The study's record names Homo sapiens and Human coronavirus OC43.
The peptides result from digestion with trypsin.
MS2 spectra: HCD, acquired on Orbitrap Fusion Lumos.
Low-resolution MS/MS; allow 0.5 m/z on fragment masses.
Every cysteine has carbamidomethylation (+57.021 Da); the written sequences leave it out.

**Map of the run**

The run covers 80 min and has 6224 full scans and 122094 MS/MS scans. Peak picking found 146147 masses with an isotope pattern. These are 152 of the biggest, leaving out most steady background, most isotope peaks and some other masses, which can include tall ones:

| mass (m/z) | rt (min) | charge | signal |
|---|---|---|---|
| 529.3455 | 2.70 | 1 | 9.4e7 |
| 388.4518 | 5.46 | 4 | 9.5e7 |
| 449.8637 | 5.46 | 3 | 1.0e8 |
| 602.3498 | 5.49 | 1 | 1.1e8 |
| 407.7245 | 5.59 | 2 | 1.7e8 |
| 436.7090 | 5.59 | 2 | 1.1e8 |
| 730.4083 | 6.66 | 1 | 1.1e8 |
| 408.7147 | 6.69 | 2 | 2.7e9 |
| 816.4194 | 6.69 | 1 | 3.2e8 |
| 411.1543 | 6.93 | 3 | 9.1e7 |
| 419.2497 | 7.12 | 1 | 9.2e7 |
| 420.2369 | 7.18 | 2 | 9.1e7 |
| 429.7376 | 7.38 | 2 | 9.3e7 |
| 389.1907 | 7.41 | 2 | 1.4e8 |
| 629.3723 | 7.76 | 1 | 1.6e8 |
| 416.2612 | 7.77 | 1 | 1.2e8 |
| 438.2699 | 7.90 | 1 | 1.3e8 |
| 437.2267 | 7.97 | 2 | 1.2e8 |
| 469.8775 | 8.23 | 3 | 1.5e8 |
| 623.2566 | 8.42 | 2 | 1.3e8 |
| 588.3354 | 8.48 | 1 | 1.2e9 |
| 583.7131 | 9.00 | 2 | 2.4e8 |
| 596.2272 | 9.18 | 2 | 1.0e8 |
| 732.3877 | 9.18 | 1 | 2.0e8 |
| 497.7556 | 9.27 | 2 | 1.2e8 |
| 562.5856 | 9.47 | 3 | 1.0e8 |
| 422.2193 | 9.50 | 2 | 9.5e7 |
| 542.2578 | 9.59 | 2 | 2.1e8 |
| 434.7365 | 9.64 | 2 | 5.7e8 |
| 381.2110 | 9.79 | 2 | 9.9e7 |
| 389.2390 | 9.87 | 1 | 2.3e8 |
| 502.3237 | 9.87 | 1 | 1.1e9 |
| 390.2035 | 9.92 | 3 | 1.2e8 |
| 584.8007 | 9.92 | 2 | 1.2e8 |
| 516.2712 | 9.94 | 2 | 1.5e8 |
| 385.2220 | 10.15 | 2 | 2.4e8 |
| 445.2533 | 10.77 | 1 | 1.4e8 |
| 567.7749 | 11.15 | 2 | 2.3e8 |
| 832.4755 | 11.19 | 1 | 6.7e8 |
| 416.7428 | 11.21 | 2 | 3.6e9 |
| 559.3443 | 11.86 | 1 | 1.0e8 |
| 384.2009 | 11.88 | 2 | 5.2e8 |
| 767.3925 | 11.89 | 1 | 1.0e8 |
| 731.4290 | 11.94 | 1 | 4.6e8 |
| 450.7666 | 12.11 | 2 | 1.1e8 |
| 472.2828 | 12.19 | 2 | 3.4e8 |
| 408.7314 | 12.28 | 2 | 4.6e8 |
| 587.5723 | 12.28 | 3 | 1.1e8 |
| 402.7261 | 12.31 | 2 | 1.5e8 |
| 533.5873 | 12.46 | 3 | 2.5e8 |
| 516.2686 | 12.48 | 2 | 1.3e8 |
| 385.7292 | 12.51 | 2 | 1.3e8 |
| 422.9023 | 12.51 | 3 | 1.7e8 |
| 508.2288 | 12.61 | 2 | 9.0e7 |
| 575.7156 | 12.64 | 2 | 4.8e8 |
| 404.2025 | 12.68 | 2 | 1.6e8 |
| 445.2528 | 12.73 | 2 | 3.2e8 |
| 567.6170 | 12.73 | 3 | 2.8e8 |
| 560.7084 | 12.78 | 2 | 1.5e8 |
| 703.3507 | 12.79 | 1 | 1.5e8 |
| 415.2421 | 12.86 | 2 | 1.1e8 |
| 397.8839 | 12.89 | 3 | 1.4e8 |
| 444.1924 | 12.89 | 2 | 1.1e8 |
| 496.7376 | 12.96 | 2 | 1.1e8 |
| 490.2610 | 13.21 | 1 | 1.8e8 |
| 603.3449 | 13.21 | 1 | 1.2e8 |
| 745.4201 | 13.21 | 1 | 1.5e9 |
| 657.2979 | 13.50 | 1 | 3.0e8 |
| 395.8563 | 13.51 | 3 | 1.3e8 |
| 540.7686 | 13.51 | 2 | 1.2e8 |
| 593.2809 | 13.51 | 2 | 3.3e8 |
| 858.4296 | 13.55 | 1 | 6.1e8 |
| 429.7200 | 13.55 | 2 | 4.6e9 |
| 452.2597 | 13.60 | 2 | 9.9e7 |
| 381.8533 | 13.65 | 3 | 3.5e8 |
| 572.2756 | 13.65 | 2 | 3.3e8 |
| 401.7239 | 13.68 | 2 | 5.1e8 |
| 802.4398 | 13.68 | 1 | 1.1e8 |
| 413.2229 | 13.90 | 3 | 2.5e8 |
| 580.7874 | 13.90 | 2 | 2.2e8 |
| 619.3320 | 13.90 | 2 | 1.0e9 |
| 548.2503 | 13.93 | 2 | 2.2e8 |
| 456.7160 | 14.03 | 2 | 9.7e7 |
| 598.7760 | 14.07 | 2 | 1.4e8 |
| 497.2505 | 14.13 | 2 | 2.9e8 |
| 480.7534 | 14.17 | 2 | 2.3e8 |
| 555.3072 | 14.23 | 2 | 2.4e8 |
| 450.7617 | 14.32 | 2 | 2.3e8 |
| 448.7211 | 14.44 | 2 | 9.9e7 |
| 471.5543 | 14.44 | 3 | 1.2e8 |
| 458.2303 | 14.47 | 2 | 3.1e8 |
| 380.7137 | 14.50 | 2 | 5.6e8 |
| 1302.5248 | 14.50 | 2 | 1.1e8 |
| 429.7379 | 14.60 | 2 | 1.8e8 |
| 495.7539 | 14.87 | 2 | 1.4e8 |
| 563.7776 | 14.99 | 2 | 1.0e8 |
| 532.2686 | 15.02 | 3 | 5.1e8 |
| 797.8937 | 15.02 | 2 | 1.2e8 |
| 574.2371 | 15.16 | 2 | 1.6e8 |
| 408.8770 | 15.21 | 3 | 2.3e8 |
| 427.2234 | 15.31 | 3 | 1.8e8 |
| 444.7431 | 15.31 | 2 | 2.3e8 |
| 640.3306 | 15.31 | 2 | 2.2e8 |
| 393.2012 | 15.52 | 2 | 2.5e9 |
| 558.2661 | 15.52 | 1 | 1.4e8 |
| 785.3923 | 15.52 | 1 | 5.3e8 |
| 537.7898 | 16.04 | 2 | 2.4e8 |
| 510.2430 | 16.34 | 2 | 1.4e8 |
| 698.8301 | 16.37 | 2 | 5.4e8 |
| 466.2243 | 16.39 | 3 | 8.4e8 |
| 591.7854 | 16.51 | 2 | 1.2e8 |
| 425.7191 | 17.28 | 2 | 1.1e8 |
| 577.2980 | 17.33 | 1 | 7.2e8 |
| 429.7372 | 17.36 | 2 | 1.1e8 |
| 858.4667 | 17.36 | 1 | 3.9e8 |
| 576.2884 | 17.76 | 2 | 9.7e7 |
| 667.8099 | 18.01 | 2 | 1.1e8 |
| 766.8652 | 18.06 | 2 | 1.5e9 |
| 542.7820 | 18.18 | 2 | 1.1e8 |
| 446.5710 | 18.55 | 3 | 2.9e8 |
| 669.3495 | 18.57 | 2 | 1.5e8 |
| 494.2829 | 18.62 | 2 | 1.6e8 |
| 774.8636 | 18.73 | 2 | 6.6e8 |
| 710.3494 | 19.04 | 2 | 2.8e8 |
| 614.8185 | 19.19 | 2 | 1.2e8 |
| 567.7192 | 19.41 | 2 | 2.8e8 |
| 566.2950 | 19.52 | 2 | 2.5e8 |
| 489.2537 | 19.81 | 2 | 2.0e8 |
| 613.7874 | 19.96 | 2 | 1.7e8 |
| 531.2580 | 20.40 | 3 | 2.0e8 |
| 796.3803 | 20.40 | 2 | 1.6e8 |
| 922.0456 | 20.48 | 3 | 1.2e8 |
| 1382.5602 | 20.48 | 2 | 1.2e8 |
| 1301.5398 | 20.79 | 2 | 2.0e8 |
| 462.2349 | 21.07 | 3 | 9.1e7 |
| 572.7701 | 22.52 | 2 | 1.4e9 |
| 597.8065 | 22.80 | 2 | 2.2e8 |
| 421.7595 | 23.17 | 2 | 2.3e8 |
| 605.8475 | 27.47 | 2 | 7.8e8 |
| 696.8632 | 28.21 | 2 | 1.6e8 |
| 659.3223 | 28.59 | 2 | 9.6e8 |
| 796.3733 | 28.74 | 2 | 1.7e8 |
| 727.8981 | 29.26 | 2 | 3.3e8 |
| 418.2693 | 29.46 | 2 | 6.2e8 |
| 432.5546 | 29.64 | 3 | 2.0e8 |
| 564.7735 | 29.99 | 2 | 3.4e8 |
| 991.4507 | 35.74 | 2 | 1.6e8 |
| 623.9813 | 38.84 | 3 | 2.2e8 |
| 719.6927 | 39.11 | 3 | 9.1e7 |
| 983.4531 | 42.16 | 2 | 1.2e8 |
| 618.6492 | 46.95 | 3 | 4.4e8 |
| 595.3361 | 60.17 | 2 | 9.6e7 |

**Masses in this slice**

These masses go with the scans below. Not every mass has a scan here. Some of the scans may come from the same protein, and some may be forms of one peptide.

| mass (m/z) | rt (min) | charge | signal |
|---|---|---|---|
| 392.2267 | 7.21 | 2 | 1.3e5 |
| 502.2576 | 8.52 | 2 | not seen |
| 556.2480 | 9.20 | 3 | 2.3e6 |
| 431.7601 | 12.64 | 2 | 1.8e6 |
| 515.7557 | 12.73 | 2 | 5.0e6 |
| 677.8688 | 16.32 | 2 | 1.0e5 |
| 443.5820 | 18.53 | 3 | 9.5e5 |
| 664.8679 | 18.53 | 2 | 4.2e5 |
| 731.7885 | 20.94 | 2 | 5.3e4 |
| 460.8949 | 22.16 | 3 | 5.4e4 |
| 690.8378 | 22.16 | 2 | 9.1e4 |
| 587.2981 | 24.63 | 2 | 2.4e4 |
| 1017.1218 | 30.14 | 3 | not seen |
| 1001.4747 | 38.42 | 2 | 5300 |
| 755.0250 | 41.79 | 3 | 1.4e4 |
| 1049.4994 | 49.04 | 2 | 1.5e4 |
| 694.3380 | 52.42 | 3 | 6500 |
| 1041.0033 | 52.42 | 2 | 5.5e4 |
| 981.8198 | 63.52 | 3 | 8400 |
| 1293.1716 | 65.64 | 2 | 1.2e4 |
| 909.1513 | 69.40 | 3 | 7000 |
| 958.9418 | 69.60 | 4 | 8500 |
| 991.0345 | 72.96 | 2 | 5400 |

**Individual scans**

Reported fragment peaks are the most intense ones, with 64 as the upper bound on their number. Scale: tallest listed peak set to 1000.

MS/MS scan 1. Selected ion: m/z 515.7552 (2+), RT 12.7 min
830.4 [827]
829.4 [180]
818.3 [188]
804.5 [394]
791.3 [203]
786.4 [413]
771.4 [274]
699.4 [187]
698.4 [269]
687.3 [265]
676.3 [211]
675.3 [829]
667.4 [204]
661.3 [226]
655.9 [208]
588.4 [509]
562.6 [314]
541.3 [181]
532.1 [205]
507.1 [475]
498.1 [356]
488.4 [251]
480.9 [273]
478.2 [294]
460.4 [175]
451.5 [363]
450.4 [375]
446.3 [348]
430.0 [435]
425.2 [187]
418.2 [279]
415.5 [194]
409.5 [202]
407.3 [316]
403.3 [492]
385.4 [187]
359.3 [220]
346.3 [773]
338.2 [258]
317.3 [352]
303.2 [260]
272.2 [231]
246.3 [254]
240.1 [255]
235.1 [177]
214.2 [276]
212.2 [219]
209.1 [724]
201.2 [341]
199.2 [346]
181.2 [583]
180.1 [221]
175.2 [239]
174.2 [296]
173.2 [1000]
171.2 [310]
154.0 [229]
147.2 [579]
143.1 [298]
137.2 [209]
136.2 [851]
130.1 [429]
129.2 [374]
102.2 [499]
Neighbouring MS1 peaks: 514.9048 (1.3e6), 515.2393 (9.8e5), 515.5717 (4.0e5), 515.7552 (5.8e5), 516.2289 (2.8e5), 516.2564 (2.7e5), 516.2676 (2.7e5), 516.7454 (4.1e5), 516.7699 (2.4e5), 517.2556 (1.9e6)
Call: unassigned

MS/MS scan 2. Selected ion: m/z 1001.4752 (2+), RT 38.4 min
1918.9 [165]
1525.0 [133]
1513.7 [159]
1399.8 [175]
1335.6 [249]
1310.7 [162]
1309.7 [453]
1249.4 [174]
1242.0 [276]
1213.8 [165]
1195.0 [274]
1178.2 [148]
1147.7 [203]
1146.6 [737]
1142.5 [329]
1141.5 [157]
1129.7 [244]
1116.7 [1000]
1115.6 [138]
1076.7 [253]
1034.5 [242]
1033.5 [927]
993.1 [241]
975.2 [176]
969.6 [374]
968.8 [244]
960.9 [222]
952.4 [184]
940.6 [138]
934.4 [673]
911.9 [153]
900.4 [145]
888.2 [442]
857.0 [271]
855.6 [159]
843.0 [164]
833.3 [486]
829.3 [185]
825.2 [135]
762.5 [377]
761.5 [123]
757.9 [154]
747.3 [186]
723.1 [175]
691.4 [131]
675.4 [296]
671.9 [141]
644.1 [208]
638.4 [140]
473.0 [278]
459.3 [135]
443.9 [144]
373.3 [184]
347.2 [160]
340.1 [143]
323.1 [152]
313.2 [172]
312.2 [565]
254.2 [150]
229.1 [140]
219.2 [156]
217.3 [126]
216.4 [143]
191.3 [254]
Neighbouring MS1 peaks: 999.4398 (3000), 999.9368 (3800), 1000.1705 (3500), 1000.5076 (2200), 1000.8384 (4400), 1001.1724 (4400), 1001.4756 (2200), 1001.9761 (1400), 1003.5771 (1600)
Call: AFSGDSQYIVTASSDNLAR - confident, 99%
Protein: Target of rapamycin complex subunit LST8 (MLST8, Q9BVC4)
Assignments: 473.0 is y4; 675.4 is y6; 762.5 is y7; 833.3 is y8; 934.4 is y9; 1033.5 is y10; 1146.6 is y11; 1309.7 is y12; 1525.0 is y14; 219.2 is b2; 969.6 is b9; 229.1 is y2-NH3; 952.4 is b9-NH3; 1034.5 is y10 iso1; 1147.7 is y11 iso1; 1310.7 is y12 iso1

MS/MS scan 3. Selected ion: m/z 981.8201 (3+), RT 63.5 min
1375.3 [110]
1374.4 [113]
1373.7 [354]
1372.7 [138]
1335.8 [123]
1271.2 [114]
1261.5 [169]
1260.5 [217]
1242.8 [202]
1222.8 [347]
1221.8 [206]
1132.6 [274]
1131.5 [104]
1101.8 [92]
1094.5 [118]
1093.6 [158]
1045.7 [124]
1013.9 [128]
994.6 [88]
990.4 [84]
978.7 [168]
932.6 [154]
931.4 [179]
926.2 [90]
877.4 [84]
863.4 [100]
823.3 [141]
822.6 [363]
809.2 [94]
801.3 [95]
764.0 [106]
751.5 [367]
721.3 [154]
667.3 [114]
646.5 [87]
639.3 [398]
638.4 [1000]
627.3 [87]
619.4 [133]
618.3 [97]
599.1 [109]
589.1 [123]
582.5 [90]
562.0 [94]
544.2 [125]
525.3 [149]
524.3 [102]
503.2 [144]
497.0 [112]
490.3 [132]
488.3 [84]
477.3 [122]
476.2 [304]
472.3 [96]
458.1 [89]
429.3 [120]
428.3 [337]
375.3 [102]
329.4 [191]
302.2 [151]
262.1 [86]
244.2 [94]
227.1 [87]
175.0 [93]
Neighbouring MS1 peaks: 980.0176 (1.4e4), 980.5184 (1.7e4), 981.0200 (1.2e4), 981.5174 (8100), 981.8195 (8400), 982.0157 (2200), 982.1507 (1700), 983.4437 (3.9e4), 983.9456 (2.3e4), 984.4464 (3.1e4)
Call: M(ox)TEFGNLALIDQDAGQEDGVAIPLPGVR picked at isotope +1 - likely, 75%; else M(ox)TEFGNLALIDQ(deam)DAGQEDGVAIPLPGVR - unlikely, 5%; else M(ox)TEFGNLALIDQDAGQ(deam)EDGVAIPLPGVR - unlikely, 5%; else something else - unlikely, 15%
Protein: Periodic tryptophan protein 2 homolog (PWP2, Q15269)
Assignments for the leading candidate: 175.0 is y1; 428.3 is y4; 638.4 is y6; 751.5 is y7; 822.6 is y8; 978.7 is y10; 1093.6 is y11; 1222.8 is y12; 525.3 is b4; 809.2 is b7; 1221.8 is b11; 524.3 is y5-NH3; 863.4 is b8-NH3; 429.3 is y4 iso1; 639.3 is y6 iso1; 1094.5 is y11 iso1

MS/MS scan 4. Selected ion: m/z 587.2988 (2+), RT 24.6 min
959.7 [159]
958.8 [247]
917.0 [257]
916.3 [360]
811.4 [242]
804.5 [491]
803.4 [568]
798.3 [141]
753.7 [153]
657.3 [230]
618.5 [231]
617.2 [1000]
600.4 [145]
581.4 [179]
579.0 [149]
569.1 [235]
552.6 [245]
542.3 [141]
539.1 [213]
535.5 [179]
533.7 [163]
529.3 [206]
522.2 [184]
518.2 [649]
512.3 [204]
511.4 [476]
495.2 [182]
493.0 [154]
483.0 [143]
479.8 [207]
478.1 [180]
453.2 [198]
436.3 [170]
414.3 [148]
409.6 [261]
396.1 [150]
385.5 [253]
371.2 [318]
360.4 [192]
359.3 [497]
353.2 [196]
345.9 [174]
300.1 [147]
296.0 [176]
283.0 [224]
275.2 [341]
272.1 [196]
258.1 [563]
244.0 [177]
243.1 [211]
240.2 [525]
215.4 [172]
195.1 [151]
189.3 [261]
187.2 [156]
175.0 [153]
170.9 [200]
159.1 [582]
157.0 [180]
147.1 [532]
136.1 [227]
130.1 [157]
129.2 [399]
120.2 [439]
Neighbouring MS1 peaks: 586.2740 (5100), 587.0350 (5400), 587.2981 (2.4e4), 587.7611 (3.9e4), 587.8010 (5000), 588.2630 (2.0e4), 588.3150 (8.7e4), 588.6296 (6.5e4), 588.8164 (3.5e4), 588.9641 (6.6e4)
Call: EQLWVDQQK - confident, 99%
Protein: Fidgetin-like protein 1 (FIGNL1, Q6PIW4)
Assignments: 147.1 is y1; 275.2 is y2; 518.2 is y4; 617.2 is y5; 803.4 is y6; 916.3 is y7; 258.1 is b2; 371.2 is b3; 129.2 is y1-H2O; 240.2 is b2-H2O; 353.2 is b3-H2O; 159.1 is immonium W

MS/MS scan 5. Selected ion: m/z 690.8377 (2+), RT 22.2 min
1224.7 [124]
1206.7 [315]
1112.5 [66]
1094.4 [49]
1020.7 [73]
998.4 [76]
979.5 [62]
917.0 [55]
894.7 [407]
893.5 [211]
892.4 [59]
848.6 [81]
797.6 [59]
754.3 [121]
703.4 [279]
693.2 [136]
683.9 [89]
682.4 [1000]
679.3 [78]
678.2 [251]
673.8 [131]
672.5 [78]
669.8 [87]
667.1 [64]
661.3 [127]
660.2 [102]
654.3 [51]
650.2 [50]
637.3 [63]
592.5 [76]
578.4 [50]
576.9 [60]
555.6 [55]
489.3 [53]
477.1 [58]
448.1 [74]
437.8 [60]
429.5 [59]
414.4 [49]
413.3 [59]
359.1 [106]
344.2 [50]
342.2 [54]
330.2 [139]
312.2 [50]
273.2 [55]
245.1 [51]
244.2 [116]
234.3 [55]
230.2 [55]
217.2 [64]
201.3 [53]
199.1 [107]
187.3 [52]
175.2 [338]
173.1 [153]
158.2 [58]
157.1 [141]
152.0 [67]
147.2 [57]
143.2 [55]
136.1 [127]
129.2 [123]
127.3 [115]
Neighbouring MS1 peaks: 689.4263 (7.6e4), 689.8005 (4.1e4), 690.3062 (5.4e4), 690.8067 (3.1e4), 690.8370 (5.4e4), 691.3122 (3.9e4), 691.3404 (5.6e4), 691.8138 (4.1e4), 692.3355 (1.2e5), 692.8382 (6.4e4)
Call: RFVCDLTQADR - confident, 99%
Protein: U11/U12 small nuclear ribonucleoprotein 48 kDa protein (SNRNP48, Q6IEG0)
Assignments: 175.2 is y1; 489.3 is y4; 703.4 is y6; 1224.7 is y10; 678.2 is b5; 892.4 is b7; 1020.7 is b8; 1206.7 is b10; 157.1 is y1-H2O; 273.2 is y2-NH3; 344.2 is y3-NH3; 660.2 is b5-H2O; 661.3 is b5-NH3; 129.2 is a1; 679.3 is b5 iso1

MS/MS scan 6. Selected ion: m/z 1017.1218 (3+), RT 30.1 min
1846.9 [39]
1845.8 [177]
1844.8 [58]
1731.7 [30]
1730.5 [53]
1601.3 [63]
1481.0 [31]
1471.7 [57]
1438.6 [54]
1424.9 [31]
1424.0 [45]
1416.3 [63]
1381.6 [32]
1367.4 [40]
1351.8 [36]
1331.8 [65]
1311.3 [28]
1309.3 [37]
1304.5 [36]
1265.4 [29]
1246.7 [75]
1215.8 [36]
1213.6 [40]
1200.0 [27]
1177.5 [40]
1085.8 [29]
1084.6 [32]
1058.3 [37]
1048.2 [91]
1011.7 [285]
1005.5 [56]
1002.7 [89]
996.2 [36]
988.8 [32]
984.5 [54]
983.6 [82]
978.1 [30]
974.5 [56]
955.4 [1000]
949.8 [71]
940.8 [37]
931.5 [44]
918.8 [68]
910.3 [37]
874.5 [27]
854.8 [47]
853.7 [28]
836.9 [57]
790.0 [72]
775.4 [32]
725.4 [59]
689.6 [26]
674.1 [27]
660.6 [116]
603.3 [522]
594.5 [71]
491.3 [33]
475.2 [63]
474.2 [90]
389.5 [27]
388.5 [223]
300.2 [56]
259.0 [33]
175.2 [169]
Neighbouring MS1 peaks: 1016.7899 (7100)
Call: ADLLQREEEEEEEEDQ(deam)EGDRETTIR - likely, 80%; else something else - unlikely, 20%
Protein: Periodic tryptophan protein 2 homolog (PWP2, Q15269), if the peptide is right
Assignments: 175.2 is y1; 775.4 is y6; 388.5 is y6++; 474.2 is y8++; 603.3 is y10++; 660.6 is y11++; 725.4 is y12++; 790.0 is y13++; 983.6 is y16++; 1048.2 is y17++; 300.2 is b3; 1084.6 is b9; 1213.6 is b10; 1471.7 is b12; 1844.8 is b15; 1381.6 is b23++; 974.5 is y16-H2O++; 955.4 is b8 or y23+++

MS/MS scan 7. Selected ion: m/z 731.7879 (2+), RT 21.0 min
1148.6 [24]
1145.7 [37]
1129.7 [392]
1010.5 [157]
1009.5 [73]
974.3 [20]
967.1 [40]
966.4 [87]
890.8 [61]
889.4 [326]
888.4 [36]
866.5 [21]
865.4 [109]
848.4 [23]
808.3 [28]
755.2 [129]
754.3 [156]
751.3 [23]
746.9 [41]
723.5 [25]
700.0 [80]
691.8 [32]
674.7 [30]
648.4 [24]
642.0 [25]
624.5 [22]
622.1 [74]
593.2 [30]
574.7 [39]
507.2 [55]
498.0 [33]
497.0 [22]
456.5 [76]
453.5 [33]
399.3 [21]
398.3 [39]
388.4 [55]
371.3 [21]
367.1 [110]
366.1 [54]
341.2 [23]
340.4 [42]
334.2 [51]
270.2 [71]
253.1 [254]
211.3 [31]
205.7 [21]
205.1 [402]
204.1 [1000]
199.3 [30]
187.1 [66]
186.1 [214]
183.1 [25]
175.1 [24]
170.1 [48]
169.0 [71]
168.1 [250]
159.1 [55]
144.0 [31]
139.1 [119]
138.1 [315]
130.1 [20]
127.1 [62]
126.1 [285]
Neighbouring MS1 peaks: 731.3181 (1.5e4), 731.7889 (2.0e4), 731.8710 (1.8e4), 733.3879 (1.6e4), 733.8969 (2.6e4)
Call: WM(ox)YTGGEDCTAR - probable, 90%
Protein: Target of rapamycin complex subunit LST8 (MLST8, Q9BVC4)
Assignments: 175.1 is y1; 507.2 is y4; 622.1 is y5; 751.3 is y6; 808.3 is y7; 865.4 is y8; 966.4 is y9; 1129.7 is y10; 334.2 is b2; 367.1 is y6-H2O++; 848.4 is y8-NH3; 866.5 is y8 iso1

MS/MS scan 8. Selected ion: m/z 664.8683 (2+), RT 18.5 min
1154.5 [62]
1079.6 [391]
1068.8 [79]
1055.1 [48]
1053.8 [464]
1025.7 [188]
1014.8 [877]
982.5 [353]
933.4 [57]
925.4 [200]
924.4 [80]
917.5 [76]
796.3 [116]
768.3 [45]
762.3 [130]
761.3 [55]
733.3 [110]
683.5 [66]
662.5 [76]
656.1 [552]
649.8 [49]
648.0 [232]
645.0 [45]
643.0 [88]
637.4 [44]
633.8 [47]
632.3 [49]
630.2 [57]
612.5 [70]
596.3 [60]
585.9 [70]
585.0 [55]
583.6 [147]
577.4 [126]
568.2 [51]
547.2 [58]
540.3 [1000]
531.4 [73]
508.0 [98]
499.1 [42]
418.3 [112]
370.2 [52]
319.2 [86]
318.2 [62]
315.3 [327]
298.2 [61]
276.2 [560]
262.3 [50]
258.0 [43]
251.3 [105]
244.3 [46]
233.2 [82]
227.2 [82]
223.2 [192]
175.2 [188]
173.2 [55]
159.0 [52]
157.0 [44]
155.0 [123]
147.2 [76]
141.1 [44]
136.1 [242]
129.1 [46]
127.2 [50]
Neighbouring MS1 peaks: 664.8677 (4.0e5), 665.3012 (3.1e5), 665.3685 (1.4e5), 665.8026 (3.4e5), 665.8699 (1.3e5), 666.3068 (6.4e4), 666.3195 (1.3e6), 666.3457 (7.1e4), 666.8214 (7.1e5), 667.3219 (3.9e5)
Call: ASRPALSLQETR - confident, 99%
Protein: Mitogen-activated protein kinase kinase kinase 2 (MAP3K2, Q9Y2U5)
Assignments: 175.2 is y1; 276.2 is y2; 733.3 is y6; 917.5 is y8; 1014.8 is y9; 508.0 is y9++; 585.9 is y10++; 159.0 is b2; 315.3 is b3; 596.3 is b6; 683.5 is b7; 796.3 is b8; 924.4 is b9; 1053.8 is b10; 1154.5 is b11; 141.1 is b2-H2O; 298.2 is b3-NH3; 1025.7 is a10; 656.1 is precursor-H2O++

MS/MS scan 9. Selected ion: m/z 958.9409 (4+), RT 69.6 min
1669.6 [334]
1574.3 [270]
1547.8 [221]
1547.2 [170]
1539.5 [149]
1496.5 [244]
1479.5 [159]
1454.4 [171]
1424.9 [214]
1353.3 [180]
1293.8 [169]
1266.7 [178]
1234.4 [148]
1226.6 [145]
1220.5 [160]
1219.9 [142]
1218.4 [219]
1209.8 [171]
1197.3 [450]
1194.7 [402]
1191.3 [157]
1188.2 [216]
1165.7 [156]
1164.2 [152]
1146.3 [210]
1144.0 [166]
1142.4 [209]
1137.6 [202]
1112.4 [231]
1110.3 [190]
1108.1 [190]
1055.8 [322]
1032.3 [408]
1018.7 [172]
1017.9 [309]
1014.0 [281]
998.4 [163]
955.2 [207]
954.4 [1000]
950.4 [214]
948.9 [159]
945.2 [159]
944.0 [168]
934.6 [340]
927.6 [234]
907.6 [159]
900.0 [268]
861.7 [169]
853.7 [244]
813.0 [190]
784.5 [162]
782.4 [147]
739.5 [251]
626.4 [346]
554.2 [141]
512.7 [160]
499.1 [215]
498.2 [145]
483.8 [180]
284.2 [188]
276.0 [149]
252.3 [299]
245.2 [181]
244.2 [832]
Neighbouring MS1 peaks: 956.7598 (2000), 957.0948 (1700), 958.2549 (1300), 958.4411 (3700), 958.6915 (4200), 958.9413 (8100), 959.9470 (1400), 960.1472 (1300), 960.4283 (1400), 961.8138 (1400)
Call: none found

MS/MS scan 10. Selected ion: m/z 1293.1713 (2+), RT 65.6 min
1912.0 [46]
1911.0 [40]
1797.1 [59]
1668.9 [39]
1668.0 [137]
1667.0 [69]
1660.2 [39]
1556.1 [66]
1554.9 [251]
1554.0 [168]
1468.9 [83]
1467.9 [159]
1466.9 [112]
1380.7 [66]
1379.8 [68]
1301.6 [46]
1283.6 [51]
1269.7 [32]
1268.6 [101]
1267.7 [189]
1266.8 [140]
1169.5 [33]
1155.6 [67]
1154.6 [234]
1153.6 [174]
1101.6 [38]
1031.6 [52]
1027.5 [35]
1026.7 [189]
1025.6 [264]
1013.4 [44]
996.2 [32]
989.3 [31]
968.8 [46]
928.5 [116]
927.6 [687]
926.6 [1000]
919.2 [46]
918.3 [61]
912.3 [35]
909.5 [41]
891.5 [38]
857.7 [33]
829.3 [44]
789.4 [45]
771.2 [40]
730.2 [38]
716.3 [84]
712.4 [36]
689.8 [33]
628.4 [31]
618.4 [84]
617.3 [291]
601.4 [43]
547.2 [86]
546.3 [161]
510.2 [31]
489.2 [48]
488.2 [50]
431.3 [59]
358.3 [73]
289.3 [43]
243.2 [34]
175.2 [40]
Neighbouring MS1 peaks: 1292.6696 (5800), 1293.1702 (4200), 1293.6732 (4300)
Call: TSIEDQDELSSLLQ(deam)VPLVAGTVNR - possible, 55%; else TSIEDQDELSSLLQVPLVAGTVNR picked at isotope +1 - unlikely, 30%; else something else - unlikely, 15%
Protein: Eukaryotic translation initiation factor 6 (EIF6, P56537)
Assignments for the leading candidate: 175.2 is y1; 289.3 is y2; 617.3 is y6; 716.3 is y7; 926.6 is y9; 1025.6 is y10; 1154.6 is y11; 1267.7 is y12; 1467.9 is y14; 1554.9 is y15; 1668.0 is y16; 1797.1 is y17; 431.3 is b4; 789.4 is b7; 918.3 is b8; 1031.6 is b9; 909.5 is y9-NH3; 771.2 is b7-H2O; 1013.4 is b9-H2O; 1101.6 is b10-NH3; 1301.6 is b12-NH3; 546.3 is b5 or y5; 618.4 is y6 iso1; 919.2 is b8 iso1; 927.6 is y9 iso1; 1026.7 is y10 iso1; 1155.6 is y11 iso1; 1268.6 is y12 iso1; 1468.9 is y14 iso1; 1556.1 is y15 iso1; 1668.9 is y16 iso1

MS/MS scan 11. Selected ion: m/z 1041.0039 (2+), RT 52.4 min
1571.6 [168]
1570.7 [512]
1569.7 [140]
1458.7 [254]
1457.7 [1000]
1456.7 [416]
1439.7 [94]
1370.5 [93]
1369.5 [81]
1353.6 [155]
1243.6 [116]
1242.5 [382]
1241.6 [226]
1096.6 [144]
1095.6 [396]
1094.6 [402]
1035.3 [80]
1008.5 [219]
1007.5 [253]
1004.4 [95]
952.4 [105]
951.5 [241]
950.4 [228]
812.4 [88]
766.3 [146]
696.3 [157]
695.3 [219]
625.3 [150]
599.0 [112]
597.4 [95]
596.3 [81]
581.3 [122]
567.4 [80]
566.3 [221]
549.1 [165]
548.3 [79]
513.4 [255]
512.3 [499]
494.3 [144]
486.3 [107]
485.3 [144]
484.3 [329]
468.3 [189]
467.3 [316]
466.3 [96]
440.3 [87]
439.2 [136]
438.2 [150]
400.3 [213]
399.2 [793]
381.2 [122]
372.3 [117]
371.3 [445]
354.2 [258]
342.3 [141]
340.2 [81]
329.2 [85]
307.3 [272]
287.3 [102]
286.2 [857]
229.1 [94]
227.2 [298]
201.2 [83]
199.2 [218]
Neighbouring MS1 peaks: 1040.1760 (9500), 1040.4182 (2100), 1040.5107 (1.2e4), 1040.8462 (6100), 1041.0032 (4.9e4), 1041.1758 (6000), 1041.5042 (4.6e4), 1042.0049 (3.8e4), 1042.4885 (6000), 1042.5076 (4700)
Call: LGDLLISQFSGPSAEQMCK - confident, 99%
Protein: Rho guanine nucleotide exchange factor 2 (ARHGEF2, Q92974)
Assignments: 307.3 is y2; 438.2 is y3; 566.3 is y4; 695.3 is y5; 766.3 is y6; 950.4 is y8; 1007.5 is y9; 1094.6 is y10; 1241.6 is y11; 1369.5 is y12; 1456.7 is y13; 1569.7 is y14; 286.2 is b3; 399.2 is b4; 512.3 is b5; 625.3 is b6; 548.3 is y4-H2O; 381.2 is b4-H2O; 494.3 is b5-H2O; 371.3 is a4; 484.3 is a5; 597.4 is a6; 400.3 is b4 iso1; 567.4 is y4 iso1

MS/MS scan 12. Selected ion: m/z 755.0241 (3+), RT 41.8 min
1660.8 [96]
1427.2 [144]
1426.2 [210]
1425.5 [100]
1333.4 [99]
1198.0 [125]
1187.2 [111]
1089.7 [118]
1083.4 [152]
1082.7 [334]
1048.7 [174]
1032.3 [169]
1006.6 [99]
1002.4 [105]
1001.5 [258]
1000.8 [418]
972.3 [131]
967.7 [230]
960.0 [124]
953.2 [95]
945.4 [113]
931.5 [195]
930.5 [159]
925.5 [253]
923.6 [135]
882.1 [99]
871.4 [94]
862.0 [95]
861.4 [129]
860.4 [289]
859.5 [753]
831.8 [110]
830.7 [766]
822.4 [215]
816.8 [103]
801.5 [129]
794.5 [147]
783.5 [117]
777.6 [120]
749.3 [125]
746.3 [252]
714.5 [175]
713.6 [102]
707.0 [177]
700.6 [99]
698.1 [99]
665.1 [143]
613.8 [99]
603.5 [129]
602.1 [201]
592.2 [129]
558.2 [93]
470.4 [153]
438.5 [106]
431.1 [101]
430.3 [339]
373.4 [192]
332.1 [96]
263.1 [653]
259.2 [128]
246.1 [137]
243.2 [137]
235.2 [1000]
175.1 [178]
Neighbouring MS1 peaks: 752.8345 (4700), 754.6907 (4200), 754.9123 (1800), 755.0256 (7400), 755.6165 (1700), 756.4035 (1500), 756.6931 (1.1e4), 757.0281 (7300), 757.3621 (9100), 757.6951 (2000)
Call: VYVIEPHSMEFAPCQVEAR picked at isotope +1 - unlikely, 25%; else VYVIEPHSMEFAPCQ(deam)VEAR - unlikely, 20%; else something else - possible, 55%
Protein: Nuclear pore membrane glycoprotein 210 (NUP210, Q8TEM1), if the peptide is right
Assignments for the leading candidate: 175.1 is y1; 246.1 is y2; 859.5 is y7; 430.3 is y7++; 930.5 is y8; 1000.8 is y17++; 263.1 is b2; 925.5 is b8; 1660.8 is b14; 830.7 is b14++; 235.2 is a2; 860.4 is y7 iso1

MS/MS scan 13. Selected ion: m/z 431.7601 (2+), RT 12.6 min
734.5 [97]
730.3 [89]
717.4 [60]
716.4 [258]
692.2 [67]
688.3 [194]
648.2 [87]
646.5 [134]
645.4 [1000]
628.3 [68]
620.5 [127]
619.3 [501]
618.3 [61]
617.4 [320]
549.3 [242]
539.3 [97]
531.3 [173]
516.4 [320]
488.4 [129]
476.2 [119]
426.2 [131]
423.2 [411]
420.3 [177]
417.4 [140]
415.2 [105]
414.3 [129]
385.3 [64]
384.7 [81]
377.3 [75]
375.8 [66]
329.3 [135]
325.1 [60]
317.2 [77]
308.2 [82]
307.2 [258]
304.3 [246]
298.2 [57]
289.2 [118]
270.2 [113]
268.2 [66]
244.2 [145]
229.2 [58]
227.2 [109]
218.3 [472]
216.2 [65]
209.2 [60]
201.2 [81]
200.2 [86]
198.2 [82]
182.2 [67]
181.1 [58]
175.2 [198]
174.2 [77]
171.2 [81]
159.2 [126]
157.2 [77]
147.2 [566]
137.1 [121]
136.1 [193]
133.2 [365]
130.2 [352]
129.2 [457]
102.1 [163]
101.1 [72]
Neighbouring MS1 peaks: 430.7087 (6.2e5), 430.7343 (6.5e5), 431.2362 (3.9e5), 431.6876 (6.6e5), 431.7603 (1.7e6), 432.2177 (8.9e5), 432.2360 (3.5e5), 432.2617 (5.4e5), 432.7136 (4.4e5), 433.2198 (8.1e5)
Call: RIFVEAK - probable, 95%
Protein: Mitogen-activated protein kinase kinase kinase 2 (MAP3K2, Q9Y2U5)
Assignments: 147.2 is y1; 218.3 is y2; 270.2 is b2; 417.4 is b3; 516.4 is b4; 645.4 is b5; 716.4 is b6; 200.2 is y2-H2O; 129.2 is a1; 488.4 is a4; 423.2 is precursor-H2O++; 646.5 is b5 iso1; 717.4 is b6 iso1

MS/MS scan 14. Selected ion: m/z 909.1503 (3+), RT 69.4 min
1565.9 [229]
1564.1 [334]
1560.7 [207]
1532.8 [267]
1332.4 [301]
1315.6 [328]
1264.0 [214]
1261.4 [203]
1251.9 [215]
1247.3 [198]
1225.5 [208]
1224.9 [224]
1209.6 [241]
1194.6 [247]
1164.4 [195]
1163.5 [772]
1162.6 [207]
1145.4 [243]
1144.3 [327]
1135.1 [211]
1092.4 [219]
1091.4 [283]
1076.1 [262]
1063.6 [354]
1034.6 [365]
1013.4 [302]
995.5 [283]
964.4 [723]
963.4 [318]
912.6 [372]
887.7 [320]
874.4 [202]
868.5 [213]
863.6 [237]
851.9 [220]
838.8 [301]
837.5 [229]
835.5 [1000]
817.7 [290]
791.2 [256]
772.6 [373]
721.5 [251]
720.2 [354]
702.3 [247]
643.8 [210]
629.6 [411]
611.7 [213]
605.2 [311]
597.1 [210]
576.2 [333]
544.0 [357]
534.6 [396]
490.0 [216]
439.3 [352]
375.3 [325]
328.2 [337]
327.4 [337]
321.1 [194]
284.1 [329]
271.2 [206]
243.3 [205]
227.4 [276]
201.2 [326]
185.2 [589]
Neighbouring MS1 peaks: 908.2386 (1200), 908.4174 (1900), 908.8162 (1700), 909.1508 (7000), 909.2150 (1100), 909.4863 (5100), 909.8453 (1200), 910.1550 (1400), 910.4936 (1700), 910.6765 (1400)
Call: LVN(deam)LYGLLHGLQAAVAQQDTLMEAR - possible, 45%; else LVNLYGLLHGLQAAVAQQDTLMEAR picked at isotope +1 - unlikely, 20%; else LVNLYGLLHGLQ(deam)AAVAQQDTLMEAR - unlikely, 15%; else LVNLYGLLHGLQAAVAQQ(deam)DTLMEAR - unlikely, 5%
Protein: Rho guanine nucleotide exchange factor 2 (ARHGEF2, Q92974)
Assignments for the leading candidate: 375.3 is y3; 720.2 is y6; 835.5 is y7; 963.4 is y8; 1091.4 is y9; 1162.6 is y10; 851.9 is y16++; 838.8 is y23+++; 328.2 is b3; 887.7 is b8; 1194.6 is b11; 1564.1 is b15; 1063.6 is b10-H2O; 185.2 is a2; 1092.4 is y9 iso1

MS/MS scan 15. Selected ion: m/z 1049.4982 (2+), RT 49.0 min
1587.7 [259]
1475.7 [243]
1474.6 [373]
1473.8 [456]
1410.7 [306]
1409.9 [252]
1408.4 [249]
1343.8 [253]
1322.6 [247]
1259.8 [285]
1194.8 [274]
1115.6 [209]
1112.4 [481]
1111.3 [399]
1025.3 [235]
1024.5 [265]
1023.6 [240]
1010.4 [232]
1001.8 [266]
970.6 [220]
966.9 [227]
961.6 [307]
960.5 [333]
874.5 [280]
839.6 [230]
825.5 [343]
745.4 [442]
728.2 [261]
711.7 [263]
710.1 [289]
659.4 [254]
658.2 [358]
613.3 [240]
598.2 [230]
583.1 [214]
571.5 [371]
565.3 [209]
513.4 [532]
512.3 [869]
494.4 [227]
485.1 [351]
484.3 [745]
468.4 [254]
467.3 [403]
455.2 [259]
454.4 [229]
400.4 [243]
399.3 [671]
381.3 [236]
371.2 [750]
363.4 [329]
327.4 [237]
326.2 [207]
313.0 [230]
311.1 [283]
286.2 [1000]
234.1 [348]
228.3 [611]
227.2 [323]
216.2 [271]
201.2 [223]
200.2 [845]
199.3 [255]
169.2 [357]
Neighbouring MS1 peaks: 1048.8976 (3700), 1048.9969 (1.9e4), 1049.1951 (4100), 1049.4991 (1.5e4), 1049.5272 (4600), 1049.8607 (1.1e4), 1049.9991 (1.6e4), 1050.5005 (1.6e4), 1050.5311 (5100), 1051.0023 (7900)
Relative to scan 11, the neutral mass is about 16.99 Da heavier. The peaks in common include scan 11's b3, b4 and b5. Moved by the same mass: scan 11's y4 to 583.1, y9 to 1024.5, y10 to 1111.3, y13 to 1473.8.
Call: LGDLLISQFSGPSAEQ(deam)M(ox)CK - probable, 85%; else something else - unlikely, 15%
Protein: Rho guanine nucleotide exchange factor 2 (ARHGEF2, Q92974)
Assignments: 454.4 is y3; 583.1 is y4; 1024.5 is y9; 1111.3 is y10; 1473.8 is y13; 286.2 is b3; 399.3 is b4; 512.3 is b5; 565.3 is y4-H2O; 381.3 is b4-H2O; 494.4 is b5-H2O; 970.6 is b9-NH3; 371.2 is a4; 484.3 is a5; 400.4 is b4 iso1; 1474.6 is y13 iso1

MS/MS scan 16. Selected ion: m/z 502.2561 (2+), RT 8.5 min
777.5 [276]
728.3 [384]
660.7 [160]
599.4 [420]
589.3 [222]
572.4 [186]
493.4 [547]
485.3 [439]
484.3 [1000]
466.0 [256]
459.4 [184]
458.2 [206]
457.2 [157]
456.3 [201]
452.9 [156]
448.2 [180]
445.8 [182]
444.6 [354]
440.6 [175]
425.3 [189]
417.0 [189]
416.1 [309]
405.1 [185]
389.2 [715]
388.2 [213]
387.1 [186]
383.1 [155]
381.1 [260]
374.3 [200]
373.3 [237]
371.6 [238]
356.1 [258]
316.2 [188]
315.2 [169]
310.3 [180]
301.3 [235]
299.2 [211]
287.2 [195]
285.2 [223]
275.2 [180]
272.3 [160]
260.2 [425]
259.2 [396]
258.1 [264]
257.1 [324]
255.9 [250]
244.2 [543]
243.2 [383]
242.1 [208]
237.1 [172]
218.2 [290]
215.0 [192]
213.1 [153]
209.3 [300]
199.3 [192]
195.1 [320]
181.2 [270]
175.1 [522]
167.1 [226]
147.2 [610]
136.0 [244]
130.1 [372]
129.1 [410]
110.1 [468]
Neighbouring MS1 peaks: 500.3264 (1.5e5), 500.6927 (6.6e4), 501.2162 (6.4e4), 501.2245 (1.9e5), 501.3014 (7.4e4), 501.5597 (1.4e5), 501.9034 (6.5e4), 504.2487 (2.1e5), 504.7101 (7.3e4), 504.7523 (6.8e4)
Call: QNLKDEEK - possible, 55%; else KPEEDEKK picked at isotope +1 - unlikely, 15%; else EERLAEEK - unlikely, 10%; else something else - unlikely, 20%
Protein: Putative uncharacterized protein encoded by LINC00523 (LINC00523, Q86TU6), if the peptide is right
Assignments for the leading candidate: 147.2 is y1; 405.1 is y3; 243.2 is b2; 356.1 is b3; 484.3 is b4; 599.4 is b5; 728.3 is b6; 129.1 is y1-H2O; 388.2 is y3-NH3; 493.4 is precursor-H2O++; 485.3 is b4 iso1

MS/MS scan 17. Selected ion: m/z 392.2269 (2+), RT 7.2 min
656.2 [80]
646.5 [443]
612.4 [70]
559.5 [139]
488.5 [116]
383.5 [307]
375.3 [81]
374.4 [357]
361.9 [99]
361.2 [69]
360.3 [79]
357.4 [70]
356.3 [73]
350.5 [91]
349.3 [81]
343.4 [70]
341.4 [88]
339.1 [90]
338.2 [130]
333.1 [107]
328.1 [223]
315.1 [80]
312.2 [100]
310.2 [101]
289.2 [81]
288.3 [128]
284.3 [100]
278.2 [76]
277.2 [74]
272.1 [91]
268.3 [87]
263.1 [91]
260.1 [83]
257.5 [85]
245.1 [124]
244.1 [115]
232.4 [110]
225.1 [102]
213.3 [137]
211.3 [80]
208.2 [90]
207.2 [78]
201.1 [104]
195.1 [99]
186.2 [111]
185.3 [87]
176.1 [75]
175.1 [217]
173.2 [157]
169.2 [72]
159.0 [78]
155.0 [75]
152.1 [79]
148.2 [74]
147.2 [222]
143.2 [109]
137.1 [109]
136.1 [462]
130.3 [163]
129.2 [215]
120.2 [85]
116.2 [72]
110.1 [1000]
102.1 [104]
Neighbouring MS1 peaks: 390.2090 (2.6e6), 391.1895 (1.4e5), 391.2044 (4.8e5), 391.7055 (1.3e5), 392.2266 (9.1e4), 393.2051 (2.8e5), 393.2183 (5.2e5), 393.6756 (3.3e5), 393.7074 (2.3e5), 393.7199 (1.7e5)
Call: HSLLSAR - unlikely, 35%; else HSSALLR - unlikely, 30%; else something else - unlikely, 35%
Assignments for the leading candidate: 175.1 is y1; 333.1 is y3; 559.5 is y5; 646.5 is y6; 225.1 is b2; 338.2 is b3; 207.2 is b2-H2O; 310.2 is a3; 383.5 is precursor-H2O++

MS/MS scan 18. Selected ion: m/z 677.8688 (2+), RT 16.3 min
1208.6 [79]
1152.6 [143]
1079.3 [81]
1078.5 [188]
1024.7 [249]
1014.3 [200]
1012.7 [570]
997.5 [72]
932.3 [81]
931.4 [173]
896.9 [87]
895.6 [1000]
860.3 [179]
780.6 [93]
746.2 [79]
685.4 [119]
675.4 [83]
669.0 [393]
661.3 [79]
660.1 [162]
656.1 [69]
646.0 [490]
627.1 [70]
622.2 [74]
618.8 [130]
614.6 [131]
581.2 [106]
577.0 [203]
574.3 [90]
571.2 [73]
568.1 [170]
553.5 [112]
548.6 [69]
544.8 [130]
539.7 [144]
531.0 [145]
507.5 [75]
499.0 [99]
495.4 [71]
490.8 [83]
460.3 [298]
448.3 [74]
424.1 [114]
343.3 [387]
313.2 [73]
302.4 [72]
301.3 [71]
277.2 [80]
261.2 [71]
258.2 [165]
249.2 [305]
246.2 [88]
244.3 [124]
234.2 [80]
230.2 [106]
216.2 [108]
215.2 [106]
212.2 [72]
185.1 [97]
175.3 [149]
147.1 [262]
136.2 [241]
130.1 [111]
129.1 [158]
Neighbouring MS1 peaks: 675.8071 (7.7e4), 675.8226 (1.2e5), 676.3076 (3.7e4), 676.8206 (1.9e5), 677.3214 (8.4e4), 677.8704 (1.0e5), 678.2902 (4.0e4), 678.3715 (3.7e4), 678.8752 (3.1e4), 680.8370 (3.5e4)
Call: TTQEPLARDPVK - confident, 99%
Protein: Amyloid-beta precursor protein (APP, P05067)
Assignments: 147.1 is y1; 246.2 is y2; 343.3 is y3; 685.4 is y6; 895.6 is y8; 448.3 is y8++; 1024.7 is y9; 1152.6 is y10; 577.0 is y10++; 460.3 is b4; 1012.7 is b9; 1208.6 is b11; 129.1 is y1-H2O; 568.1 is y10-H2O++; 185.1 is b2-H2O; 313.2 is b3-H2O; 175.3 is a2; 669.0 is precursor-H2O++

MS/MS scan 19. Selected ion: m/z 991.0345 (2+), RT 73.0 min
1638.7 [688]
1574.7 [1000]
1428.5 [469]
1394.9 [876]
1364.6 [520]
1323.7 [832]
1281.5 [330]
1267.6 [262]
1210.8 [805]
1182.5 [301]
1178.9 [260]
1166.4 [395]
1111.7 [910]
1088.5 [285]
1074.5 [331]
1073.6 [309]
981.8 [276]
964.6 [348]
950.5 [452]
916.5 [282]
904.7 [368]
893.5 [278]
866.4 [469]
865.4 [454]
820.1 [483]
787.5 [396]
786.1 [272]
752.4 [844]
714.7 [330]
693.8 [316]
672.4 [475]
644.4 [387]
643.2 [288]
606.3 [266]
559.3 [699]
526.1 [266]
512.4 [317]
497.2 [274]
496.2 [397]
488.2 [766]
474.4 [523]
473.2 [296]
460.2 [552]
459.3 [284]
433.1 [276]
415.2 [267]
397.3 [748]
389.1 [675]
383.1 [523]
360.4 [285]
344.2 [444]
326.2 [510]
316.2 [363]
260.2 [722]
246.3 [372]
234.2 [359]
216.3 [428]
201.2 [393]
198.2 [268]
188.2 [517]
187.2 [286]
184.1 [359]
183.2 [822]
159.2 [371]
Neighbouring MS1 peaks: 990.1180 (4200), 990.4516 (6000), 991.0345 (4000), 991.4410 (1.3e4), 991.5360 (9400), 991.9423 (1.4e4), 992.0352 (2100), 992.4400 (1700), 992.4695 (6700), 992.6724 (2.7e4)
Call: VCLDVAIVFVIYDEVVK - confident, 99%
Protein: Tricarboxylate transport protein, mitochondrial (SLC25A1, P53007)
Assignments: 246.3 is y2; 474.4 is y4; 752.4 is y6; 865.4 is y7; 964.6 is y8; 1111.7 is y9; 1210.8 is y10; 606.3 is y10++; 1323.7 is y11; 1394.9 is y12; 260.2 is b2; 488.2 is b4; 981.8 is precursor-H2O++

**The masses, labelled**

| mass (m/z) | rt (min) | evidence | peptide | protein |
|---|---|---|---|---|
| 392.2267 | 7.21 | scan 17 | HSLLSAR (only a guess) | - |
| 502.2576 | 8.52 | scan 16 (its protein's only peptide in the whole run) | QNLKDEEK (uncertain) | LINC00523, if the peptide is right (rests on one peptide) |
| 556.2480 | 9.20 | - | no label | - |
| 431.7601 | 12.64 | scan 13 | RIFVEAK | MAP3K2 |
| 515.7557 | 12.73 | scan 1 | no label | - |
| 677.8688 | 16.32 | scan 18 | TTQEPLARDPVK | APP |
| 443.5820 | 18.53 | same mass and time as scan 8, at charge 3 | ASRPALSLQETR | MAP3K2 |
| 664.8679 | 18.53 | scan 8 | ASRPALSLQETR | MAP3K2 |
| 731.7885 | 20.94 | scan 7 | WM(ox)YTGGEDCTAR | MLST8 |
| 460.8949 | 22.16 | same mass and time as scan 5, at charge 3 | RFVCDLTQADR | SNRNP48 |
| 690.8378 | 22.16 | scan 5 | RFVCDLTQADR | SNRNP48 |
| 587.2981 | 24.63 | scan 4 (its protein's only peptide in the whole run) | EQLWVDQQK | FIGNL1 (rests on one peptide) |
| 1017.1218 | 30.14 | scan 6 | ADLLQREEEEEEEEDQ(deam)EGDRETTIR (uncertain) | PWP2, if the peptide is right |
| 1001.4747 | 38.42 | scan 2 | AFSGDSQYIVTASSDNLAR | MLST8 |
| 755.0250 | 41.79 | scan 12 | VYVIEPHSMEFAPCQVEAR picked at isotope +1 (only a guess) | NUP210, if the peptide is right |
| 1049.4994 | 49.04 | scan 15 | LGDLLISQFSGPSAEQ(deam)M(ox)CK | ARHGEF2 |
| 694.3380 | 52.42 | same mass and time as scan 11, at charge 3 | LGDLLISQFSGPSAEQMCK | ARHGEF2 |
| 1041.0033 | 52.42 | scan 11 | LGDLLISQFSGPSAEQMCK | ARHGEF2 |
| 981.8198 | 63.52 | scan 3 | M(ox)TEFGNLALIDQDAGQEDGVAIPLPGVR picked at isotope +1 (modification uncertain) | PWP2 |
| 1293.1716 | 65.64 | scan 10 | TSIEDQDELSSLLQ(deam)VPLVAGTVNR (uncertain) | EIF6 |
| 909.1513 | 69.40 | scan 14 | LVN(deam)LYGLLHGLQAAVAQQDTLMEAR (modification uncertain) | ARHGEF2 |
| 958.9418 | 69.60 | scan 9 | no label | - |
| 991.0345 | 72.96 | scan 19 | VCLDVAIVFVIYDEVVK | SLC25A1 |

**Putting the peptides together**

- Scans 2 and 7: 2 peptides of Target of rapamycin complex subunit LST8 (MLST8, Q9BVC4). These scans cover residues 99-110 and 277-295 of its 326 residues.
- Scans 8 and 13: 2 peptides of Mitogen-activated protein kinase kinase kinase 2 (MAP3K2, Q9Y2U5). These scans cover residues 20-31 and 596-602 of its 619 residues.
- Scans 11, 14 and 15: 2 peptides of Rho guanine nucleotide exchange factor 2 (ARHGEF2, Q92974). These scans cover residues 318-336 and 742-766 of its 986 residues.